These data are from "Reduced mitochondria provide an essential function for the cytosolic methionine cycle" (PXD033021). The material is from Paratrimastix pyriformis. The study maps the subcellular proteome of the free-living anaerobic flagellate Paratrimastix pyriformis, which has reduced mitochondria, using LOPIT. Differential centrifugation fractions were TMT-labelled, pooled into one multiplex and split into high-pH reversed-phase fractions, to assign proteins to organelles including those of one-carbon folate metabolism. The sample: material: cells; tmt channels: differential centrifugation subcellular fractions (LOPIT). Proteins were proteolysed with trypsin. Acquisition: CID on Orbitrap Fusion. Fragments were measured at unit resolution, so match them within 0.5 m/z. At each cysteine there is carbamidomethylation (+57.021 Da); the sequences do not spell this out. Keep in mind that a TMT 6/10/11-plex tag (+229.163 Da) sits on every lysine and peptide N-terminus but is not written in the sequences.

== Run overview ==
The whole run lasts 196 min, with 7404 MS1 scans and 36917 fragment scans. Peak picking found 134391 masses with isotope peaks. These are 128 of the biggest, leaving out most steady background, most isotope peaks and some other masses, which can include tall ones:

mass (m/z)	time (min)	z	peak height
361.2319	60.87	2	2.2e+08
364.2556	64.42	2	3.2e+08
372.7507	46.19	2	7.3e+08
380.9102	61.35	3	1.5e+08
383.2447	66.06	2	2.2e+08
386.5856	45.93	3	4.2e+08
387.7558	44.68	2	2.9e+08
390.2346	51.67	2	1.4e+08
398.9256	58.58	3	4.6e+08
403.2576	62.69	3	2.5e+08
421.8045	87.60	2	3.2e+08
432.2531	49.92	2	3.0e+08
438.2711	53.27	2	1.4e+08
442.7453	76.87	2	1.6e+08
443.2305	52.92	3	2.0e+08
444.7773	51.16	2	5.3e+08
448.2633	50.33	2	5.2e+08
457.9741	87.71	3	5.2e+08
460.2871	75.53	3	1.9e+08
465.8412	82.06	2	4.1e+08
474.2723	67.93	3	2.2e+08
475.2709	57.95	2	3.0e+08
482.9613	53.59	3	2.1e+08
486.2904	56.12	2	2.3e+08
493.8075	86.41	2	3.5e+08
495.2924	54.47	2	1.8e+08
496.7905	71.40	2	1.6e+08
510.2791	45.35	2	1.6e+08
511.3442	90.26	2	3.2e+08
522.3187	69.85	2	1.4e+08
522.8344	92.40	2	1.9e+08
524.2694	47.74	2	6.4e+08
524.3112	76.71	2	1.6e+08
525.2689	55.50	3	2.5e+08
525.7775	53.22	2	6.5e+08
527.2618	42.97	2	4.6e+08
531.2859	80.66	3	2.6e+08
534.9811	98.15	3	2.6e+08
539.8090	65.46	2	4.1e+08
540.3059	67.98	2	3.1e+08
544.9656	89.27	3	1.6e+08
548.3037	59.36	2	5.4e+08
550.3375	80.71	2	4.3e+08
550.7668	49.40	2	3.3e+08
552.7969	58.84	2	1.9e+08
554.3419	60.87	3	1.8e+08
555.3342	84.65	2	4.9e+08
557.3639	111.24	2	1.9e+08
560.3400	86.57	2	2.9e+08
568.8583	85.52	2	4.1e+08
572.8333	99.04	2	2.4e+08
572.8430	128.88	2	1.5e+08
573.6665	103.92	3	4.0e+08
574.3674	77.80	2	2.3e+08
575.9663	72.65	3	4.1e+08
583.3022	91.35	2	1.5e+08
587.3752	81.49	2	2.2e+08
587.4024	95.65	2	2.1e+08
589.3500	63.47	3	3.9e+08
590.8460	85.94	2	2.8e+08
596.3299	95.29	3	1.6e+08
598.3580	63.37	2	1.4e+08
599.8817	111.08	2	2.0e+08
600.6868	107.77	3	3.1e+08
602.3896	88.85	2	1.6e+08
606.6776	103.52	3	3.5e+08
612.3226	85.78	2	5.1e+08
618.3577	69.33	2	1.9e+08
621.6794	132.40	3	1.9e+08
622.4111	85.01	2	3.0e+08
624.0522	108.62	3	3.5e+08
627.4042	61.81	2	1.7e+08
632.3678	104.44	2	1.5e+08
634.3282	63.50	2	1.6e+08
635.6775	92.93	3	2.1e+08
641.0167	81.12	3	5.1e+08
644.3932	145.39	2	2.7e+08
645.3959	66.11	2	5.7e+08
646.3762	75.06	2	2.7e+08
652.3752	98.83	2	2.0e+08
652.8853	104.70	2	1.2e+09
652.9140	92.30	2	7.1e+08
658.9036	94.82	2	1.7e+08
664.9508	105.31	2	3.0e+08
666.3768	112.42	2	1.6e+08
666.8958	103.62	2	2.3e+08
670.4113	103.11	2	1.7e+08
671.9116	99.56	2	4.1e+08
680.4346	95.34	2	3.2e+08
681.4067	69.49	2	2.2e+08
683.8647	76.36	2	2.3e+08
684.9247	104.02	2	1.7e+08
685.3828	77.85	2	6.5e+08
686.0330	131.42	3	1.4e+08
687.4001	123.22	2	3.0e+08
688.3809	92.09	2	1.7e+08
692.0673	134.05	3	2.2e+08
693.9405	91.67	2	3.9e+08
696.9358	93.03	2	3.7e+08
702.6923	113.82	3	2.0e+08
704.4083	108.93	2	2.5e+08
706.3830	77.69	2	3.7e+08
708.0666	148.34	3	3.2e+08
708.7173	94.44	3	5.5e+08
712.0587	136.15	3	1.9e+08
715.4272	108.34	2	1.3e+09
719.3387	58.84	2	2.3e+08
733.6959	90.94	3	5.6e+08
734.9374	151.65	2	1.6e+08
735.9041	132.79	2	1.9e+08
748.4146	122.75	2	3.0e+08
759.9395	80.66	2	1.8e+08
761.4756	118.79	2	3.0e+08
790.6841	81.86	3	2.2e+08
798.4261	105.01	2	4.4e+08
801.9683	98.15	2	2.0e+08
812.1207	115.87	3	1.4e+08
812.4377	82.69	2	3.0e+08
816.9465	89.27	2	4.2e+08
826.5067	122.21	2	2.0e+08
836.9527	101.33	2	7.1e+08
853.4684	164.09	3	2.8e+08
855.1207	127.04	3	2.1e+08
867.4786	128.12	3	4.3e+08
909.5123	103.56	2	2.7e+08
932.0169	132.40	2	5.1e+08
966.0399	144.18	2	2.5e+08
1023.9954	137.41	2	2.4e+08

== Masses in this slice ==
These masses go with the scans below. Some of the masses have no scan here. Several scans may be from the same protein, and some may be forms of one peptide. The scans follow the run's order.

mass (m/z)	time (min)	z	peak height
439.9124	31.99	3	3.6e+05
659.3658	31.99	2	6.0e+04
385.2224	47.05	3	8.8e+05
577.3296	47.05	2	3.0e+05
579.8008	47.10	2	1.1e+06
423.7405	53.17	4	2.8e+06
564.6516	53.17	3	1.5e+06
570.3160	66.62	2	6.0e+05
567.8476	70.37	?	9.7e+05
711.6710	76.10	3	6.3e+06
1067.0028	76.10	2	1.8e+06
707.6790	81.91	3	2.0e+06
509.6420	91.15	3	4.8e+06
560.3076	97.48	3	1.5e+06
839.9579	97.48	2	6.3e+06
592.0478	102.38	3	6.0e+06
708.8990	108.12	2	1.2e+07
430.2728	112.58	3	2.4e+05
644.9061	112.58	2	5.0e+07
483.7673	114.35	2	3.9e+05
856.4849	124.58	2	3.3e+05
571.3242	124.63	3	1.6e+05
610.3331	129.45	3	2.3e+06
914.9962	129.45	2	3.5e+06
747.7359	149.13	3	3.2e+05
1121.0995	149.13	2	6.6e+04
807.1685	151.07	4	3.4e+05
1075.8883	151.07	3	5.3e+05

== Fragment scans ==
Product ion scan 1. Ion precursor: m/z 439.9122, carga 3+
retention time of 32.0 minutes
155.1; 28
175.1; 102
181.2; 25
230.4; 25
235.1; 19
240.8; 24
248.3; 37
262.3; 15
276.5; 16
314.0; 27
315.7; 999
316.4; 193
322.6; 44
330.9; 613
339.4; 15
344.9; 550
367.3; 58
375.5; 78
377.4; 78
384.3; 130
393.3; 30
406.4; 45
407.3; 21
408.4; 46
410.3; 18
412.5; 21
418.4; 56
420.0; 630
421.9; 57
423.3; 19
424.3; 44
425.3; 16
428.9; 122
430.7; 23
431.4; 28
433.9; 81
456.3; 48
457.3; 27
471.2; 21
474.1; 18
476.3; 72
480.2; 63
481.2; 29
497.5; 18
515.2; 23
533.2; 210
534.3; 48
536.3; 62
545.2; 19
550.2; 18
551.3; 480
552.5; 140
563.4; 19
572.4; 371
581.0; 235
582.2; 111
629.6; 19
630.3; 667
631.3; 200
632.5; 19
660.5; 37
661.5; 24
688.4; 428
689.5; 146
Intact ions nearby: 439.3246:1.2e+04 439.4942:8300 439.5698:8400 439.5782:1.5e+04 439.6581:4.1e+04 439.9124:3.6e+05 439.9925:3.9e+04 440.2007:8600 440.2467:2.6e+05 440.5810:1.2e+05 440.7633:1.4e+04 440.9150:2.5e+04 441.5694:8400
Explained peaks: 315.7 y6++, 630.3 y6+, 420.0 y8++, 344.9 b4++, 551.3 b3+, 688.4 b4+, 572.4 b9++, 533.2 y5+, 631.3 y6+ iso1, 689.5 b4+ iso1, 552.5 b3+ iso1, 384.3 y7++ or b5-H2O++, 175.1 y1+, 433.9 precursor-H2O+++, 367.3 b1+, 421.9 b6++, 534.3 y5+ iso1, 393.3 b5++
Putative IDs:
  HLAHPGVSDR 99%

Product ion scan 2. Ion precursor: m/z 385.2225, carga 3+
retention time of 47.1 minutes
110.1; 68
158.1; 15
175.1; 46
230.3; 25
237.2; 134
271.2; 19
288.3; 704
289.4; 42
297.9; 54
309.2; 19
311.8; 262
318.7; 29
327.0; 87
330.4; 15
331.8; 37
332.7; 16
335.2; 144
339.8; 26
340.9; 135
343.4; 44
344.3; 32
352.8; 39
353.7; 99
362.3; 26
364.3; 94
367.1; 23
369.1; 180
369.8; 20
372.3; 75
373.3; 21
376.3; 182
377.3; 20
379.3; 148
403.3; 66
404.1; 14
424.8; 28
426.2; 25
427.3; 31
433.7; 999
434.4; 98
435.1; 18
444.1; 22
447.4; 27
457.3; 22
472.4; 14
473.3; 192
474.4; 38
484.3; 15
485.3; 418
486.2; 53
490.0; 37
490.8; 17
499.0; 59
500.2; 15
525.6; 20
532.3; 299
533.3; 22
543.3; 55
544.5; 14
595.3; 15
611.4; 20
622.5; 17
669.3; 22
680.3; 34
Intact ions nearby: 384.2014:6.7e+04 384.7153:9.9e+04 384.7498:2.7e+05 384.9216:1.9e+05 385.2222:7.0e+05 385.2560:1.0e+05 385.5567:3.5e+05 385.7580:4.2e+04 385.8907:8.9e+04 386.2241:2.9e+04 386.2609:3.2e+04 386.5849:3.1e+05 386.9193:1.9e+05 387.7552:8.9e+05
Explained peaks: 433.7 b6++, 288.3 y2+, 485.3 b3+, 532.3 y4+, 311.8 b4++, 376.3 b5++, 379.3 precursor-H2O+++, 335.2 y5++, 372.3 b2+, 110.1 imm H, 403.3 y3+, 486.2 b3+ iso1, 175.1 y1+, 427.3 y7++, 669.3 y5+, 457.3 a3+, 533.3 y4+ iso1, 373.3 b2+ iso1, 404.1 y3+ iso1
Putative IDs:
  AALHEDLR 99%

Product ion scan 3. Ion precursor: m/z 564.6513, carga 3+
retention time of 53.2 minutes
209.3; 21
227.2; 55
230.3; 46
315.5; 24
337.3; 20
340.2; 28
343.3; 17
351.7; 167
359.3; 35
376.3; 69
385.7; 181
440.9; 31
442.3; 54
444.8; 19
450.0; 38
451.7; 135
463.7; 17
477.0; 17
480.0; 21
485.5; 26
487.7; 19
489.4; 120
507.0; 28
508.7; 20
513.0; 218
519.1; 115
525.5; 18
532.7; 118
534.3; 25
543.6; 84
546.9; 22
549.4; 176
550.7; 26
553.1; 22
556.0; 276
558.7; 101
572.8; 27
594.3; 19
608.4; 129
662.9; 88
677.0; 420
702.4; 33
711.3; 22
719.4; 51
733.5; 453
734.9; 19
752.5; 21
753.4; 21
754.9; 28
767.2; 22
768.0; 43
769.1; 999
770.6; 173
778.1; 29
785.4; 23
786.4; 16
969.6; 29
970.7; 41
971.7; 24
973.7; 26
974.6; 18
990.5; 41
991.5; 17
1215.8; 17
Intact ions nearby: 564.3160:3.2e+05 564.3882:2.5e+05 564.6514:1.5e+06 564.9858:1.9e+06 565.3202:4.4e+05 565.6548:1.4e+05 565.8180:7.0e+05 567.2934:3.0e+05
Explained peaks: 769.1 b9++, 733.5 b8++, 677.0 b7++, 513.0 b9+++, 351.7 b2++, 451.7 b7+++, 608.4 b6++, 489.4 b8+++, 558.7 precursor-H2O+++, 227.2 y2+, 990.5 y8+, 702.4 b2+, 340.2 y3+, 572.8 b5++, 991.5 y8+ iso1
Putative IDs:
  KDWQQAHLAH 99%

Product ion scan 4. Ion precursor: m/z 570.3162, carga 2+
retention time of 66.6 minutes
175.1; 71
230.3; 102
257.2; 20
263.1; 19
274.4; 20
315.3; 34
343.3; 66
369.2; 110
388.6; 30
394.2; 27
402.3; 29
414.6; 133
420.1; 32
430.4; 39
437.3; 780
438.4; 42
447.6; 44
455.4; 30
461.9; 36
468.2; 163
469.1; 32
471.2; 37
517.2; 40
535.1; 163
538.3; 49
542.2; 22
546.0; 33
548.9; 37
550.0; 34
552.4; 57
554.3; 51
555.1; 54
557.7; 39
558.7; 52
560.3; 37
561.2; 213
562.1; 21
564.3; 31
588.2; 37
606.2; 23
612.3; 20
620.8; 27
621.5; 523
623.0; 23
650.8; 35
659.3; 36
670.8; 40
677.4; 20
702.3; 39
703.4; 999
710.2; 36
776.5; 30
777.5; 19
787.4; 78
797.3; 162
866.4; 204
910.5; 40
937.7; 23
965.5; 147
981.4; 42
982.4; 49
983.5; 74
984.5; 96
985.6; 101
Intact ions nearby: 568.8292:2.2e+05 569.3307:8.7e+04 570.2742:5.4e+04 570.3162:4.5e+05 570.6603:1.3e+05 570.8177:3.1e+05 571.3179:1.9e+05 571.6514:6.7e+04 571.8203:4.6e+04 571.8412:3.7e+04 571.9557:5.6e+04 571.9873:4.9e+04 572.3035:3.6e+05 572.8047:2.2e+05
Explained peaks: 703.4 b5+, 437.3 y3+, 561.2 precursor-H2O++, 866.4 b6+, 797.3 y7+, 965.5 b7+, 175.1 y1+, 343.3 b1+, 438.4 y3+ iso1, 517.2 b3+, 430.4 b2+, 315.3 a1+, 402.3 a2+, 257.2 y2-NH3+
Putative IDs:
  LSSADYVR 99%

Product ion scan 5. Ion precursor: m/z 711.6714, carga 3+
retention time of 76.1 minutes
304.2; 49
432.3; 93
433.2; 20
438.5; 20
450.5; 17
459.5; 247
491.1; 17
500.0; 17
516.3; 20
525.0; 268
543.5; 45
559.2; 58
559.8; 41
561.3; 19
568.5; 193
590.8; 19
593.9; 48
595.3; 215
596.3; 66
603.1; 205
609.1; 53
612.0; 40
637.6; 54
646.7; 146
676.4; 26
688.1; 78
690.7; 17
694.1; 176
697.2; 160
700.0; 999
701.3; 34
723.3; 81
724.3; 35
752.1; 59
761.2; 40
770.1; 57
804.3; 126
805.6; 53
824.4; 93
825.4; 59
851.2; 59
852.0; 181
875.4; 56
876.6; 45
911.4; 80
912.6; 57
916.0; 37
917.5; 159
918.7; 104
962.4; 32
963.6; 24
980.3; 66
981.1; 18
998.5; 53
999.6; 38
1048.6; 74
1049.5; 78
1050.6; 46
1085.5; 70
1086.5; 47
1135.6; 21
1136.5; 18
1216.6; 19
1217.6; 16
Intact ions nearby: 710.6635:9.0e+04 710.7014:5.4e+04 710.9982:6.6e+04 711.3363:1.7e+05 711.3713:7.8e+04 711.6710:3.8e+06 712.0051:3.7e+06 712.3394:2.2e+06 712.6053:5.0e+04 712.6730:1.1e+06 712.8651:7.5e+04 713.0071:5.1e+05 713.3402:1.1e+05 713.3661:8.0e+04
Explained peaks: 459.5 b6++, 595.3 y4+, 603.1 b9-H2O++, 568.5 b8++, 917.5 b6+, 804.3 b5+, 918.7 b6+ iso1, 824.4 y6+, 432.3 y3+ or b2+, 723.3 y5+, 911.4 y7+, 1048.6 b7+, 1085.5 y9+, 596.3 y4+ iso1, 825.4 y6+ iso1, 559.2 b8-H2O++, 770.1 b12++, 998.5 y8+, 304.2 y2+, 1086.5 y9+ iso1, 999.6 y8+ iso1, 724.3 y5+ iso1, 676.4 b4+, 1135.6 b8+, 561.3 b3+, 1216.6 y10+, 1136.5 b8+ iso1, 1217.6 y10+ iso1
Putative IDs:
  TTEDQLMSSSTQYQER 99%

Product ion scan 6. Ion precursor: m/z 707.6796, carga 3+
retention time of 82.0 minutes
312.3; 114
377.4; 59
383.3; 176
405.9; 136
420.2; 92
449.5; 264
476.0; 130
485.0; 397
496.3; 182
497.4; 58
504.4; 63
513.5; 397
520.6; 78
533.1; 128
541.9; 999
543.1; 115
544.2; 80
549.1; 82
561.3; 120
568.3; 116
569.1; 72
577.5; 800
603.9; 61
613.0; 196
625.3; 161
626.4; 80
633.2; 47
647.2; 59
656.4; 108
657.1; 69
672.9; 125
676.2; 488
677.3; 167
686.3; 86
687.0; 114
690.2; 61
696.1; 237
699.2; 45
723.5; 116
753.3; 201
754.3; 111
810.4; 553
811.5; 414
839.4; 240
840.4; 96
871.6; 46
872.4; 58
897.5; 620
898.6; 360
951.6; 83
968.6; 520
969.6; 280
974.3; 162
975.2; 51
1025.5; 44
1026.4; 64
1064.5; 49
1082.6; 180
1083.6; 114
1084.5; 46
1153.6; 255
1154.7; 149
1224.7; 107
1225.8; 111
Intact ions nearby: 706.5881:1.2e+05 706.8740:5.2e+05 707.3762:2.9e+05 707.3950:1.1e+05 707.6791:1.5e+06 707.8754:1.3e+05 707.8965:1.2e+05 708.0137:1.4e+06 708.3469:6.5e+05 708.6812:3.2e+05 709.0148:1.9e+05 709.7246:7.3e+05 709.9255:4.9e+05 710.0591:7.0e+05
Explained peaks: 541.9 b8++, 577.5 y13++ or b9++, 897.5 y9+, 810.4 y8+, 968.6 y10+, 676.2 b4+ or b12-H2O++, 485.0 y10++, 898.6 y9+ iso1, 969.6 y10+ iso1, 449.5 y9++, 1153.6 y13+ or b9+, 839.4 b5+, 753.3 y7+, 613.0 b10++, 496.3 y4+, 1082.6 b8+, 383.3 y3+, 974.3 b18++, 625.3 y5+, 405.9 y8++, 561.3 b3+, 723.5 y15++, 568.3 b9-H2O++ or y13-H2O++, 1083.6 b8+ iso1, 754.3 y7+ iso1, 656.4 b11++, 1224.7 b10+, 840.4 b5+ iso1, 420.2 a2+ or b5++, 549.1 y12++, 626.4 y5+ iso1, 520.6 y11++, 603.9 b10-H2O++, 377.4 y7++, 647.2 b11-H2O++, 497.4 y4+ iso1, 1064.5 b8-H2O+, 1025.5 b7+
Putative IDs:
  SMLDYEGGAASGGAELAHR 99%

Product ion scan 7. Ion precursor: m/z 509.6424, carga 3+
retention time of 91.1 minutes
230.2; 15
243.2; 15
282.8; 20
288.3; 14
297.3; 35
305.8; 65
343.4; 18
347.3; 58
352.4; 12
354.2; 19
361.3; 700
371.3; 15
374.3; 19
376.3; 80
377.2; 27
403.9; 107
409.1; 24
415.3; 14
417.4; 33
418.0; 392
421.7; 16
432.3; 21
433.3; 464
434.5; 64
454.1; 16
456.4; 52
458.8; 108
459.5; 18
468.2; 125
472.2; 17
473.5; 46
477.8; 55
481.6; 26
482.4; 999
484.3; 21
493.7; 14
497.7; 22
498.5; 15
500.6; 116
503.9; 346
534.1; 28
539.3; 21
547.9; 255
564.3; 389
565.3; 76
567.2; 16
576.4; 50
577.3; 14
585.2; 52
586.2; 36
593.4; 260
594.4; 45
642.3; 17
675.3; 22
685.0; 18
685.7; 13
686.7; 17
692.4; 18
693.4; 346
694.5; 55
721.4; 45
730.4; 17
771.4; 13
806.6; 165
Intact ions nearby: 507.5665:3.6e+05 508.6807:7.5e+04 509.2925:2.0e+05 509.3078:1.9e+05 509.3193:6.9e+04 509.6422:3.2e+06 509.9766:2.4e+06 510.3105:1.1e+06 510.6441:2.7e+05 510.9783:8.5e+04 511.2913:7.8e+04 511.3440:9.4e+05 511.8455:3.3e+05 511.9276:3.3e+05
Explained peaks: 482.4 b6++, 361.3 b4++, 433.3 y2+, 418.0 b5++, 564.3 y3+, 503.9 precursor-H2O+++, 693.4 y4+, 593.4 b3+, 547.9 b7++, 806.6 y5+ or a5+, 468.2 y6++, 458.8 y6-H2O++, 403.9 y5++, 376.3 y1+, 565.3 y3+ iso1, 434.5 y2+ iso1, 347.3 y4++, 694.5 y4+ iso1, 456.4 b2+, 594.4 b3+ iso1, 721.4 b4+, 297.3 b3++, 377.2 y1+ iso1
Putative IDs:
  LLHQLEMGK 99%

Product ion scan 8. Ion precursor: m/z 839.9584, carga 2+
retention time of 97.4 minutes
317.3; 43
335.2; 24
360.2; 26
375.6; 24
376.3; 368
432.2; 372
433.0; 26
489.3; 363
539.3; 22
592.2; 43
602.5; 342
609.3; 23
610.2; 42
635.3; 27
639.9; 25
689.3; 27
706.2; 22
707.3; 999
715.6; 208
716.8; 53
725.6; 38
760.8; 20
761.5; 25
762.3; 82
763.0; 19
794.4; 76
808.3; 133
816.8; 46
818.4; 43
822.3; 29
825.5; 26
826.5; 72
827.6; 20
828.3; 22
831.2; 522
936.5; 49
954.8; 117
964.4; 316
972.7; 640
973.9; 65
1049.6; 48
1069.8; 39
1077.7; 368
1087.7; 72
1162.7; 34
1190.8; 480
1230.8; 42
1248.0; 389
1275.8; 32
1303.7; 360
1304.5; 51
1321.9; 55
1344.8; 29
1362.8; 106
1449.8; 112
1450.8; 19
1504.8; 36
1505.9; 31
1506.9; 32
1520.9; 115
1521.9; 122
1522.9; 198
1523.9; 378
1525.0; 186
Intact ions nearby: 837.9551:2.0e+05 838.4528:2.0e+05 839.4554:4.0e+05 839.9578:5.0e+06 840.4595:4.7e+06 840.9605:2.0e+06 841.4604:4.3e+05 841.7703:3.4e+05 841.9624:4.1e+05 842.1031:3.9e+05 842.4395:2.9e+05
Explained peaks: 707.3 b4+, 972.7 y6+, 831.2 precursor-H2O++, 1190.8 b8+, 1248.0 y8+, 432.2 b2+, 376.3 y1+, 489.3 y2+, 1303.7 b9+, 602.5 y3+, 964.4 b6+, 715.6 y4+, 808.3 a5+, 954.8 y6-H2O+, 1362.8 y9+, 1087.7 y7+, 936.5 a6+, 1049.6 a7+, 592.2 b3+, 317.3 b1+, 818.4 b5-H2O+, 1230.8 y8-NH3+, 1069.8 y7-H2O+, 1344.8 y9-H2O+, 689.3 b4-H2O+, 433.0 b2+ iso1
Putative IDs:
  SDCDEQLLLK 99%

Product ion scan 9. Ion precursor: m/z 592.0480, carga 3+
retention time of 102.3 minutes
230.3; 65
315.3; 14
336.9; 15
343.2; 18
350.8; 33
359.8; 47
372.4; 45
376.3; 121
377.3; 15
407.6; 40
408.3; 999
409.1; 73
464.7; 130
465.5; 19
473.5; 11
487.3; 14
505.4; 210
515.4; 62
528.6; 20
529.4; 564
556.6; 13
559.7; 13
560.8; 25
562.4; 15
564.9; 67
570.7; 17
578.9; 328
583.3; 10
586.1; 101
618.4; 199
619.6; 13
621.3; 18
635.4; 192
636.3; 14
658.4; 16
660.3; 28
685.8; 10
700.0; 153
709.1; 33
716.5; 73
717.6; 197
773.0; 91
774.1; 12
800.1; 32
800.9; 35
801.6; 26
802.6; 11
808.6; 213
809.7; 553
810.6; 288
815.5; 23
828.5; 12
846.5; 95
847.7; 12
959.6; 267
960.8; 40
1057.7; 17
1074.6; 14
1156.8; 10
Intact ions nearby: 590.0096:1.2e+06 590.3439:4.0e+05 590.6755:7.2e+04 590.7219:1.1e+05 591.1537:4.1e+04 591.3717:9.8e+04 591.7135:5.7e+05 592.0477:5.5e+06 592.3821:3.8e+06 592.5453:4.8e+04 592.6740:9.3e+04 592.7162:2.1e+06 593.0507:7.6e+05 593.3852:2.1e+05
Explained peaks: 408.3 b3++, 529.4 b5++, 578.9 b6++, 959.6 y6+, 505.4 y2+, 618.4 y3+, 717.6 y4+, 635.4 b7++, 700.0 b8++, 464.7 b4++, 376.3 y1+, 586.1 precursor-H2O+++, 846.5 y5+, 716.5 y8++, 960.8 y6+ iso1, 815.5 b3+, 377.3 y1+ iso1
Putative IDs:
  LKDIEVLEK 99%

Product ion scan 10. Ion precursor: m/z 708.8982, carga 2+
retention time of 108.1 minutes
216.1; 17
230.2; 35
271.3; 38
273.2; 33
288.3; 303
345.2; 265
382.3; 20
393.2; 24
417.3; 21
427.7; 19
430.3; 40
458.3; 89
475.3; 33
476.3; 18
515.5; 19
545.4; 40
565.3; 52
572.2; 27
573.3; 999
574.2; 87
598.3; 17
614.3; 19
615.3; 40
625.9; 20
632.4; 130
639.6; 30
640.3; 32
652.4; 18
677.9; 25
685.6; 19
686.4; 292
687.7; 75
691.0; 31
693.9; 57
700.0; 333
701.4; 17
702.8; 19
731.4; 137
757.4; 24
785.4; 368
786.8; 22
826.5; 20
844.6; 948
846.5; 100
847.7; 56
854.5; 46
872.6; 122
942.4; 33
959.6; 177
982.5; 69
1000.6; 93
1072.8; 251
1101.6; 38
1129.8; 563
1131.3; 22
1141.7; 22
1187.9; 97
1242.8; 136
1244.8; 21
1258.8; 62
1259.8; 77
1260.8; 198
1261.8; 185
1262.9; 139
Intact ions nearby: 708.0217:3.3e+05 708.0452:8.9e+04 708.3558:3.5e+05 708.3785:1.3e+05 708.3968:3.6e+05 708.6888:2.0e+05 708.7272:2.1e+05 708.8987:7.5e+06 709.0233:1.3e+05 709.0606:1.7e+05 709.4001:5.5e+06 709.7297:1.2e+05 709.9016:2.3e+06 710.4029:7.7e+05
Explained peaks: 573.3 b3+, 844.6 y7+, 1129.8 b8+, 785.4 b5+, 700.0 precursor-H2O++, 288.3 y2+, 686.4 b4+, 345.2 b1+, 1072.8 y9+, 959.6 y8+, 731.4 y6+, 1242.8 b9+, 632.4 y5+, 872.6 b6+, 1000.6 b7+, 458.3 b2+, 574.2 b3+ iso1, 982.5 b7-H2O+, 854.5 b6-H2O+, 430.3 a2+, 615.3 y5-NH3+, 1101.6 a8+, 271.3 y2-NH3+, 942.4 y8-NH3+, 757.4 a5+, 417.3 y3+
Putative IDs:
  DLDIVSQELR 99%

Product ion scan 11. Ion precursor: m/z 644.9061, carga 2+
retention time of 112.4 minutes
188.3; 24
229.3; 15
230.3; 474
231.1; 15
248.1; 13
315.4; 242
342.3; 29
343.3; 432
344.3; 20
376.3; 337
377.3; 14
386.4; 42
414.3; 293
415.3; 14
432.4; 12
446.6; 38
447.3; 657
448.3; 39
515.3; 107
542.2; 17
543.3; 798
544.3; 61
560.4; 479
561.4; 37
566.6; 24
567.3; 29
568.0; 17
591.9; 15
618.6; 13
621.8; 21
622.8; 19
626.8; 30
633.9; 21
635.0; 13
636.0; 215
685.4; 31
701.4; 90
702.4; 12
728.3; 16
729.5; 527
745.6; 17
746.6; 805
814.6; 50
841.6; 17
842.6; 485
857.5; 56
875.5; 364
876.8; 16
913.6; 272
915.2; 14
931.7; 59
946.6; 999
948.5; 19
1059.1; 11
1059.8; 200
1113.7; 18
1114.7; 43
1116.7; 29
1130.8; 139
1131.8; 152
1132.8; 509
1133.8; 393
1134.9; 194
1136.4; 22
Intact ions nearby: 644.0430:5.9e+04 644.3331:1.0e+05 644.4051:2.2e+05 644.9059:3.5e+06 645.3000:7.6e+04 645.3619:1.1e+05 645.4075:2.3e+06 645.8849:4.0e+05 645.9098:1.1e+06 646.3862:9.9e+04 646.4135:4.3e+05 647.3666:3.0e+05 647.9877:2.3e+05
Explained peaks: 946.6 y6+, 746.6 y4+, 543.3 b3+, 447.3 y2+, 729.5 b4+, 842.6 b5+, 560.4 y3+, 343.3 b1+, 875.5 y5+, 376.3 y1+, 414.3 b2+, 913.6 b6+, 315.4 a1+, 636.0 precursor-H2O++, 515.3 a3+, 544.3 b3+ iso1, 857.5 y5-H2O+, 814.6 a5+, 386.4 a2+, 448.3 y2+ iso1, 561.4 y3+ iso1, 377.3 y1+ iso1, 415.3 b2+ iso1
Putative IDs:
  IAEWIAK 90%
  LAEWIAK 5%

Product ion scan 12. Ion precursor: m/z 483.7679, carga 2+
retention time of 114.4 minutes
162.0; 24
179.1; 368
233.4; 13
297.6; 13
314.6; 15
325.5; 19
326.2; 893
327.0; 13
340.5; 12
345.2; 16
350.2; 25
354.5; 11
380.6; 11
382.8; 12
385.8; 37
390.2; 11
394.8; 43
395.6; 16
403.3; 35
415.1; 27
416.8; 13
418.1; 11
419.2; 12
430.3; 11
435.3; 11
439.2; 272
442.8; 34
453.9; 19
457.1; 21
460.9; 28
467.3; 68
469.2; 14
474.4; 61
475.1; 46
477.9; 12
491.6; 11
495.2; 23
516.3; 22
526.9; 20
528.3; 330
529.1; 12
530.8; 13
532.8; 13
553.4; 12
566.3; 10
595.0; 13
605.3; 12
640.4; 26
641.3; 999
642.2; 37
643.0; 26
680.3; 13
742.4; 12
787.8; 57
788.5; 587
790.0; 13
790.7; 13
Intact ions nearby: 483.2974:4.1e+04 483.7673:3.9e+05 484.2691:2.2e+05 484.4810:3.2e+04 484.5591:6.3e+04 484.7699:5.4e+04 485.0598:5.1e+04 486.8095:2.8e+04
Explained peaks: no ion series assigned
Putative IDs: no confident match

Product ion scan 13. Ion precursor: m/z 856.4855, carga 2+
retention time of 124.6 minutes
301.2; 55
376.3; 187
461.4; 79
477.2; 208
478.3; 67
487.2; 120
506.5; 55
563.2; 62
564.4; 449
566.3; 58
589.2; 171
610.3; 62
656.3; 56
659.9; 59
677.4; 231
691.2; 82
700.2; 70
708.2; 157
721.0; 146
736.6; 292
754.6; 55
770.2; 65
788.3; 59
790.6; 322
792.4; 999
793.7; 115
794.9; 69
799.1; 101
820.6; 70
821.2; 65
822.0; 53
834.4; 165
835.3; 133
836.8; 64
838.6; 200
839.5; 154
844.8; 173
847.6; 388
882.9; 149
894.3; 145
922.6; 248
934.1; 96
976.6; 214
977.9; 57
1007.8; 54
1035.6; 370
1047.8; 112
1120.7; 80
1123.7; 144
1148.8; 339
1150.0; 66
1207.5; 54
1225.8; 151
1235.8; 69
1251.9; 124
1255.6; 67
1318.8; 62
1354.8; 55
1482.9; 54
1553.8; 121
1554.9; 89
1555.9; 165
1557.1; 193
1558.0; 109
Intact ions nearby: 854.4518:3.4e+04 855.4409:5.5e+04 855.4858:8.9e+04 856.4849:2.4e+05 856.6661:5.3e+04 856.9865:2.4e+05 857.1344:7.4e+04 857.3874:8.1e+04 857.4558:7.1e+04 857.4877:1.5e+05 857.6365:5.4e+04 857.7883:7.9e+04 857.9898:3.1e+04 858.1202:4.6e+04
Explained peaks: 564.4 y3+, 847.6 precursor-H2O++, 1035.6 b6+, 1148.8 b7+, 790.6 y5+, 736.6 b4+, 922.6 b5+, 677.4 y4+, 976.6 y6+, 477.2 y2+, 376.3 y1+, 589.2 b3+, 1123.7 y7+, 1251.9 y8+, 1120.7 a7+, 461.4 b2+, 1235.8 b8+, 478.3 y2+ iso1, 1318.8 b9-H2O+, 301.2 b1+
Putative IDs:
  ACQFWLISTK 99%

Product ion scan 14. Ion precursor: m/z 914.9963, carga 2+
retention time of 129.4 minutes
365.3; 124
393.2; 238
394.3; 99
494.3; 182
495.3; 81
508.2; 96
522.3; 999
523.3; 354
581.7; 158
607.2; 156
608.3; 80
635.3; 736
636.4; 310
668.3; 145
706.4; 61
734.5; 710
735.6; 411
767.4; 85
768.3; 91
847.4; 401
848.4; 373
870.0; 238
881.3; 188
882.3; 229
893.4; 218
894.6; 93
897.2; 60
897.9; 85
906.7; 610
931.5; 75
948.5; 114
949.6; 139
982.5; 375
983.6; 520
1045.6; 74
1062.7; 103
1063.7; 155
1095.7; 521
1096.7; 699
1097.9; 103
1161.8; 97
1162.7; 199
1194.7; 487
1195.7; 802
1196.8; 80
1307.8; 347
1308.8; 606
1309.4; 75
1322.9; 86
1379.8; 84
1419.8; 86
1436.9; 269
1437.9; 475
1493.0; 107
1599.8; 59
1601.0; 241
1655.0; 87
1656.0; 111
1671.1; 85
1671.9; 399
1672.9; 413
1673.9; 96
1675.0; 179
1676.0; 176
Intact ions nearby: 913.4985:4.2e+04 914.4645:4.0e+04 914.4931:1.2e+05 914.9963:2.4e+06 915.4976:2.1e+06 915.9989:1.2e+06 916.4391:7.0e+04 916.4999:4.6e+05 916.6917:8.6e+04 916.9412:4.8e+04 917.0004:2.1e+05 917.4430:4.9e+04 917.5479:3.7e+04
Explained peaks: 522.3 b2+, 635.3 b3+, 734.5 b4+, 1095.7 y9+, 1194.7 y10+, 735.6 b4+ iso1, 847.4 b5+, 982.5 y8+, 523.3 b2+ iso1, 1307.8 y11+, 636.4 b3+ iso1, 1436.9 y12+, 393.2 b1+, 881.3 y7+, 494.3 a2+, 607.2 a3+, 668.3 y5+, 365.3 a1+, 948.5 b6+, 1656.0 b12+ iso1, 1062.7 b7+, 1161.8 b8+, 508.2 y4+, 1655.0 b12+, 1419.8 y12-NH3+, 767.4 y6+, 931.5 b6-NH3+, 1045.6 b7-NH3+, 706.4 a4+
Putative IDs:
  YEIVLTNVCGLYR 99%

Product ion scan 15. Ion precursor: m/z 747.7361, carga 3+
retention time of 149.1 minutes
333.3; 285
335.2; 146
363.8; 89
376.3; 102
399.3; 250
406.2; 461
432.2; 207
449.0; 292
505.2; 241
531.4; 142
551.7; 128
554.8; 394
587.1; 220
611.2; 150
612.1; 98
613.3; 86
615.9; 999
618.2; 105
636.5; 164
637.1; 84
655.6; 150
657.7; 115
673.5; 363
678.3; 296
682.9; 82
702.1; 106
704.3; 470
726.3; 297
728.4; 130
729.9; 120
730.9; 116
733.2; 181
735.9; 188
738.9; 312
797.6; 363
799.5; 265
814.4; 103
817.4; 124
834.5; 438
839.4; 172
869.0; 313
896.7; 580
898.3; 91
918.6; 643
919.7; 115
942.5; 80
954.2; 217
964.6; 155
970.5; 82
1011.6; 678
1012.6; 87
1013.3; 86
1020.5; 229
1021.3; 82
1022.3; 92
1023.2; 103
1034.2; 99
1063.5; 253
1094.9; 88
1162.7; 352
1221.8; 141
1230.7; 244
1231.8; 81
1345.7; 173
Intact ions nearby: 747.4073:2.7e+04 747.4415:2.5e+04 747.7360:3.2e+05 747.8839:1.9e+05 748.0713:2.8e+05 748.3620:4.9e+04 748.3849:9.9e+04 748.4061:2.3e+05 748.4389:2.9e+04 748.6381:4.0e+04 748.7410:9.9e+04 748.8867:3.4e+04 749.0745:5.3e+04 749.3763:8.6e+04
Explained peaks: 615.9 y10++, 1011.6 b9+, 918.6 b16++, 896.7 b8+, 704.3 b12++, 406.2 y3+, 834.5 y7+, 554.8 b10++, 797.6 b7+, 673.5 y11++, 869.0 b15++, 726.3 b6+, 1230.7 y10+, 505.2 y4+, 1020.5 y8+, 954.2 b17++, 733.2 y6+, 1345.7 y11+, 611.2 b11++, 655.6 b5+, 335.2 y2+, 1221.8 b11+, 817.4 y7-NH3+, 618.2 y5+, 1034.2 b18++, 1012.6 b9+ iso1, 1021.3 y8+ iso1, 1231.8 y10+ iso1
Putative IDs:
  PSVAAAAVDPLWTDIVACR 99%

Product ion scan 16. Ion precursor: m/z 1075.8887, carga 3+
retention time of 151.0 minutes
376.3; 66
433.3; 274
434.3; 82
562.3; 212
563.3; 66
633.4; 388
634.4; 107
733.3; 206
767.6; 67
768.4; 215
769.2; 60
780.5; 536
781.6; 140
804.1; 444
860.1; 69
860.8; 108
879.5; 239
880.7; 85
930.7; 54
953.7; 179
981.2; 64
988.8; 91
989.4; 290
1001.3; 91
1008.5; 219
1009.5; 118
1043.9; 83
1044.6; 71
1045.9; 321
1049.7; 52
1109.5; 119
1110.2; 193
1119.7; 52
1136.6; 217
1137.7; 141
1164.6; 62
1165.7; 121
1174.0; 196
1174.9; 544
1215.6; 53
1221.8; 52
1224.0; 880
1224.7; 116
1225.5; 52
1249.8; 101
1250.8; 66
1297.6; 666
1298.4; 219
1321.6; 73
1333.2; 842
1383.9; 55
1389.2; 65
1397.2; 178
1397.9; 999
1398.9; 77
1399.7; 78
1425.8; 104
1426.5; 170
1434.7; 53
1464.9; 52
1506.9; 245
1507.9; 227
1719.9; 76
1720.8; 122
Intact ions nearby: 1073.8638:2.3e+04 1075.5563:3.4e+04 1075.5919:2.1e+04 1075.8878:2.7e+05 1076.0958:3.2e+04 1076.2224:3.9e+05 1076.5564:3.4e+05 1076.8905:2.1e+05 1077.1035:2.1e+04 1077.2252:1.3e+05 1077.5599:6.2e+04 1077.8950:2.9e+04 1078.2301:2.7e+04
Explained peaks: 1224.0 b21++, 1297.6 b22++, 780.5 y5+, 804.1 b13++, 633.4 y4+, 1045.9 b18++, 989.4 b17++, 433.3 y2+, 1506.9 y12+, 879.5 y6+, 1507.9 y12+ iso1, 1008.5 y7+, 1136.6 y8+, 768.4 b12++, 562.3 y3+, 733.3 b11++, 1174.0 b20++, 953.7 b16++, 1397.2 b24++, 1137.7 y8+ iso1, 781.6 y5+ iso1, 1109.5 b19++, 1009.5 y7+ iso1, 860.8 b14++, 634.4 y4+ iso1, 1425.8 b25++, 1249.8 y9+, 1001.3 b7+, 880.7 y6+ iso1, 434.3 y2+ iso1, 1719.9 b14+, 767.6 b5+, 1250.8 y9+ iso1, 376.3 y1+, 563.3 y3+ iso1, 1164.6 b8+, 930.7 b6+, 1119.7 y8-NH3+, 1464.9 b11+
Putative IDs:
  HIDTAYAYGNEAAIGEALQEVFAEGK 99%

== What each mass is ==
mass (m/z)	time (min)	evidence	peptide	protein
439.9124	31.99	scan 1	HLAHPGVSDR	Duf1000 Domain of Thioredoxin-Li 1 (A0ABQ8UNG1)
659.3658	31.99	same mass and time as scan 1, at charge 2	HLAHPGVSDR	Duf1000 Domain of Thioredoxin-Li 1 (A0ABQ8UNG1)
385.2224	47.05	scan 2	AALHEDLR	Glutathione S-transferase (A0ABQ8UN82)
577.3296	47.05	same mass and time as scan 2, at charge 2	AALHEDLR	Glutathione S-transferase (A0ABQ8UN82)
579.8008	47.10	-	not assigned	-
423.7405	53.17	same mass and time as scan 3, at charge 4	KDWQQAHLAH	Plant auxin-responsive GH3 (A0ABQ8UVT7)
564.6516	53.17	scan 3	KDWQQAHLAH	Plant auxin-responsive GH3 (A0ABQ8UVT7)
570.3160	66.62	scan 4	LSSADYVR	Obg-like ATPase 1 (A0ABQ8U9G6)
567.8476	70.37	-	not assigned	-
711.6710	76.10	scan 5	TTEDQLMSSSTQYQER	Plant auxin-responsive GH3 (A0ABQ8UVT7)
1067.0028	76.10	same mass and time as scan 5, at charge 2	TTEDQLMSSSTQYQER	Plant auxin-responsive GH3 (A0ABQ8UVT7)
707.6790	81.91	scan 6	SMLDYEGGAASGGAELAHR	Duf1000 Domain of Thioredoxin-Li 1 (A0ABQ8UNG1)
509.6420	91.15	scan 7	LLHQLEMGK	Plant auxin-responsive GH3 (A0ABQ8UVT7)
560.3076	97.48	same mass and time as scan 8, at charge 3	SDCDEQLLLK	Duf1000 Domain of Thioredoxin-Li 1 (A0ABQ8UNG1)
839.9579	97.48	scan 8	SDCDEQLLLK	Duf1000 Domain of Thioredoxin-Li 1 (A0ABQ8UNG1)
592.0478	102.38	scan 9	LKDIEVLEK	Obg-like ATPase 1 (A0ABQ8U9G6)
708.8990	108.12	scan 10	DLDIVSQELR	Obg-like ATPase 1 (A0ABQ8U9G6)
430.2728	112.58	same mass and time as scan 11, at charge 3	IAEWIAK	Glutathione S-transferase (A0ABQ8UN82)
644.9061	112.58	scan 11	IAEWIAK	Glutathione S-transferase (A0ABQ8UN82)
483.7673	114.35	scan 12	not assigned	-
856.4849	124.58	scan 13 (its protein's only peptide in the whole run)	ACQFWLISTK	Ubiquitin-like domain-containing protein (A0ABQ8U5N2) (rests on one peptide)
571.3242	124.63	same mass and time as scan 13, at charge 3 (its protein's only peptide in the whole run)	ACQFWLISTK	Ubiquitin-like domain-containing protein (A0ABQ8U5N2) (rests on one peptide)
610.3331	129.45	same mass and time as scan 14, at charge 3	YEIVLTNVCGLYR	Plant auxin-responsive GH3 (A0ABQ8UVT7)
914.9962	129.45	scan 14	YEIVLTNVCGLYR	Plant auxin-responsive GH3 (A0ABQ8UVT7)
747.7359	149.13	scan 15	PSVAAAAVDPLWTDIVACR	Duf1000 Domain of Thioredoxin-Li 1 (A0ABQ8UNG1)
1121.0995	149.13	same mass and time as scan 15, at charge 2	PSVAAAAVDPLWTDIVACR	Duf1000 Domain of Thioredoxin-Li 1 (A0ABQ8UNG1)
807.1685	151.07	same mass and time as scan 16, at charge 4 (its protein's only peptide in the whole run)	HIDTAYAYGNEAAIGEALQEVFAEGK	Aldose reductase A (A0ABQ8UHV1) (rests on one peptide)
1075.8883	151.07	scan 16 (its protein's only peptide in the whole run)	HIDTAYAYGNEAAIGEALQEVFAEGK	Aldose reductase A (A0ABQ8UHV1) (rests on one peptide)

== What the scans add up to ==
- Scans 1, 6, 8 and 15: 4 peptides of Duf1000 Domain of Thioredoxin-Li 1 (PAPYR_4076, A0ABQ8UNG1). These scans cover residues 405-423, 607-625, 702-711 and 810-819 of its 920 residues.
- Scans 2 and 11: 2 peptides of Glutathione S-transferase (PAPYR_4971, A0ABQ8UN82). These scans cover residues 20-27 and 553-559 of its 565 residues.
- Scans 3, 5, 7 and 14: 4 peptides of Plant auxin-responsive GH3 (PAPYR_1798, A0ABQ8UVT7). These scans cover residues 397-405, 407-419, 454-469 and 584-593 of its 621 residues.
- Scans 4, 9 and 10: 3 peptides of Obg-like ATPase 1 (PAPYR_10130, A0ABQ8U9G6). These scans cover residues 162-180 and 247-254 of its 413 residues.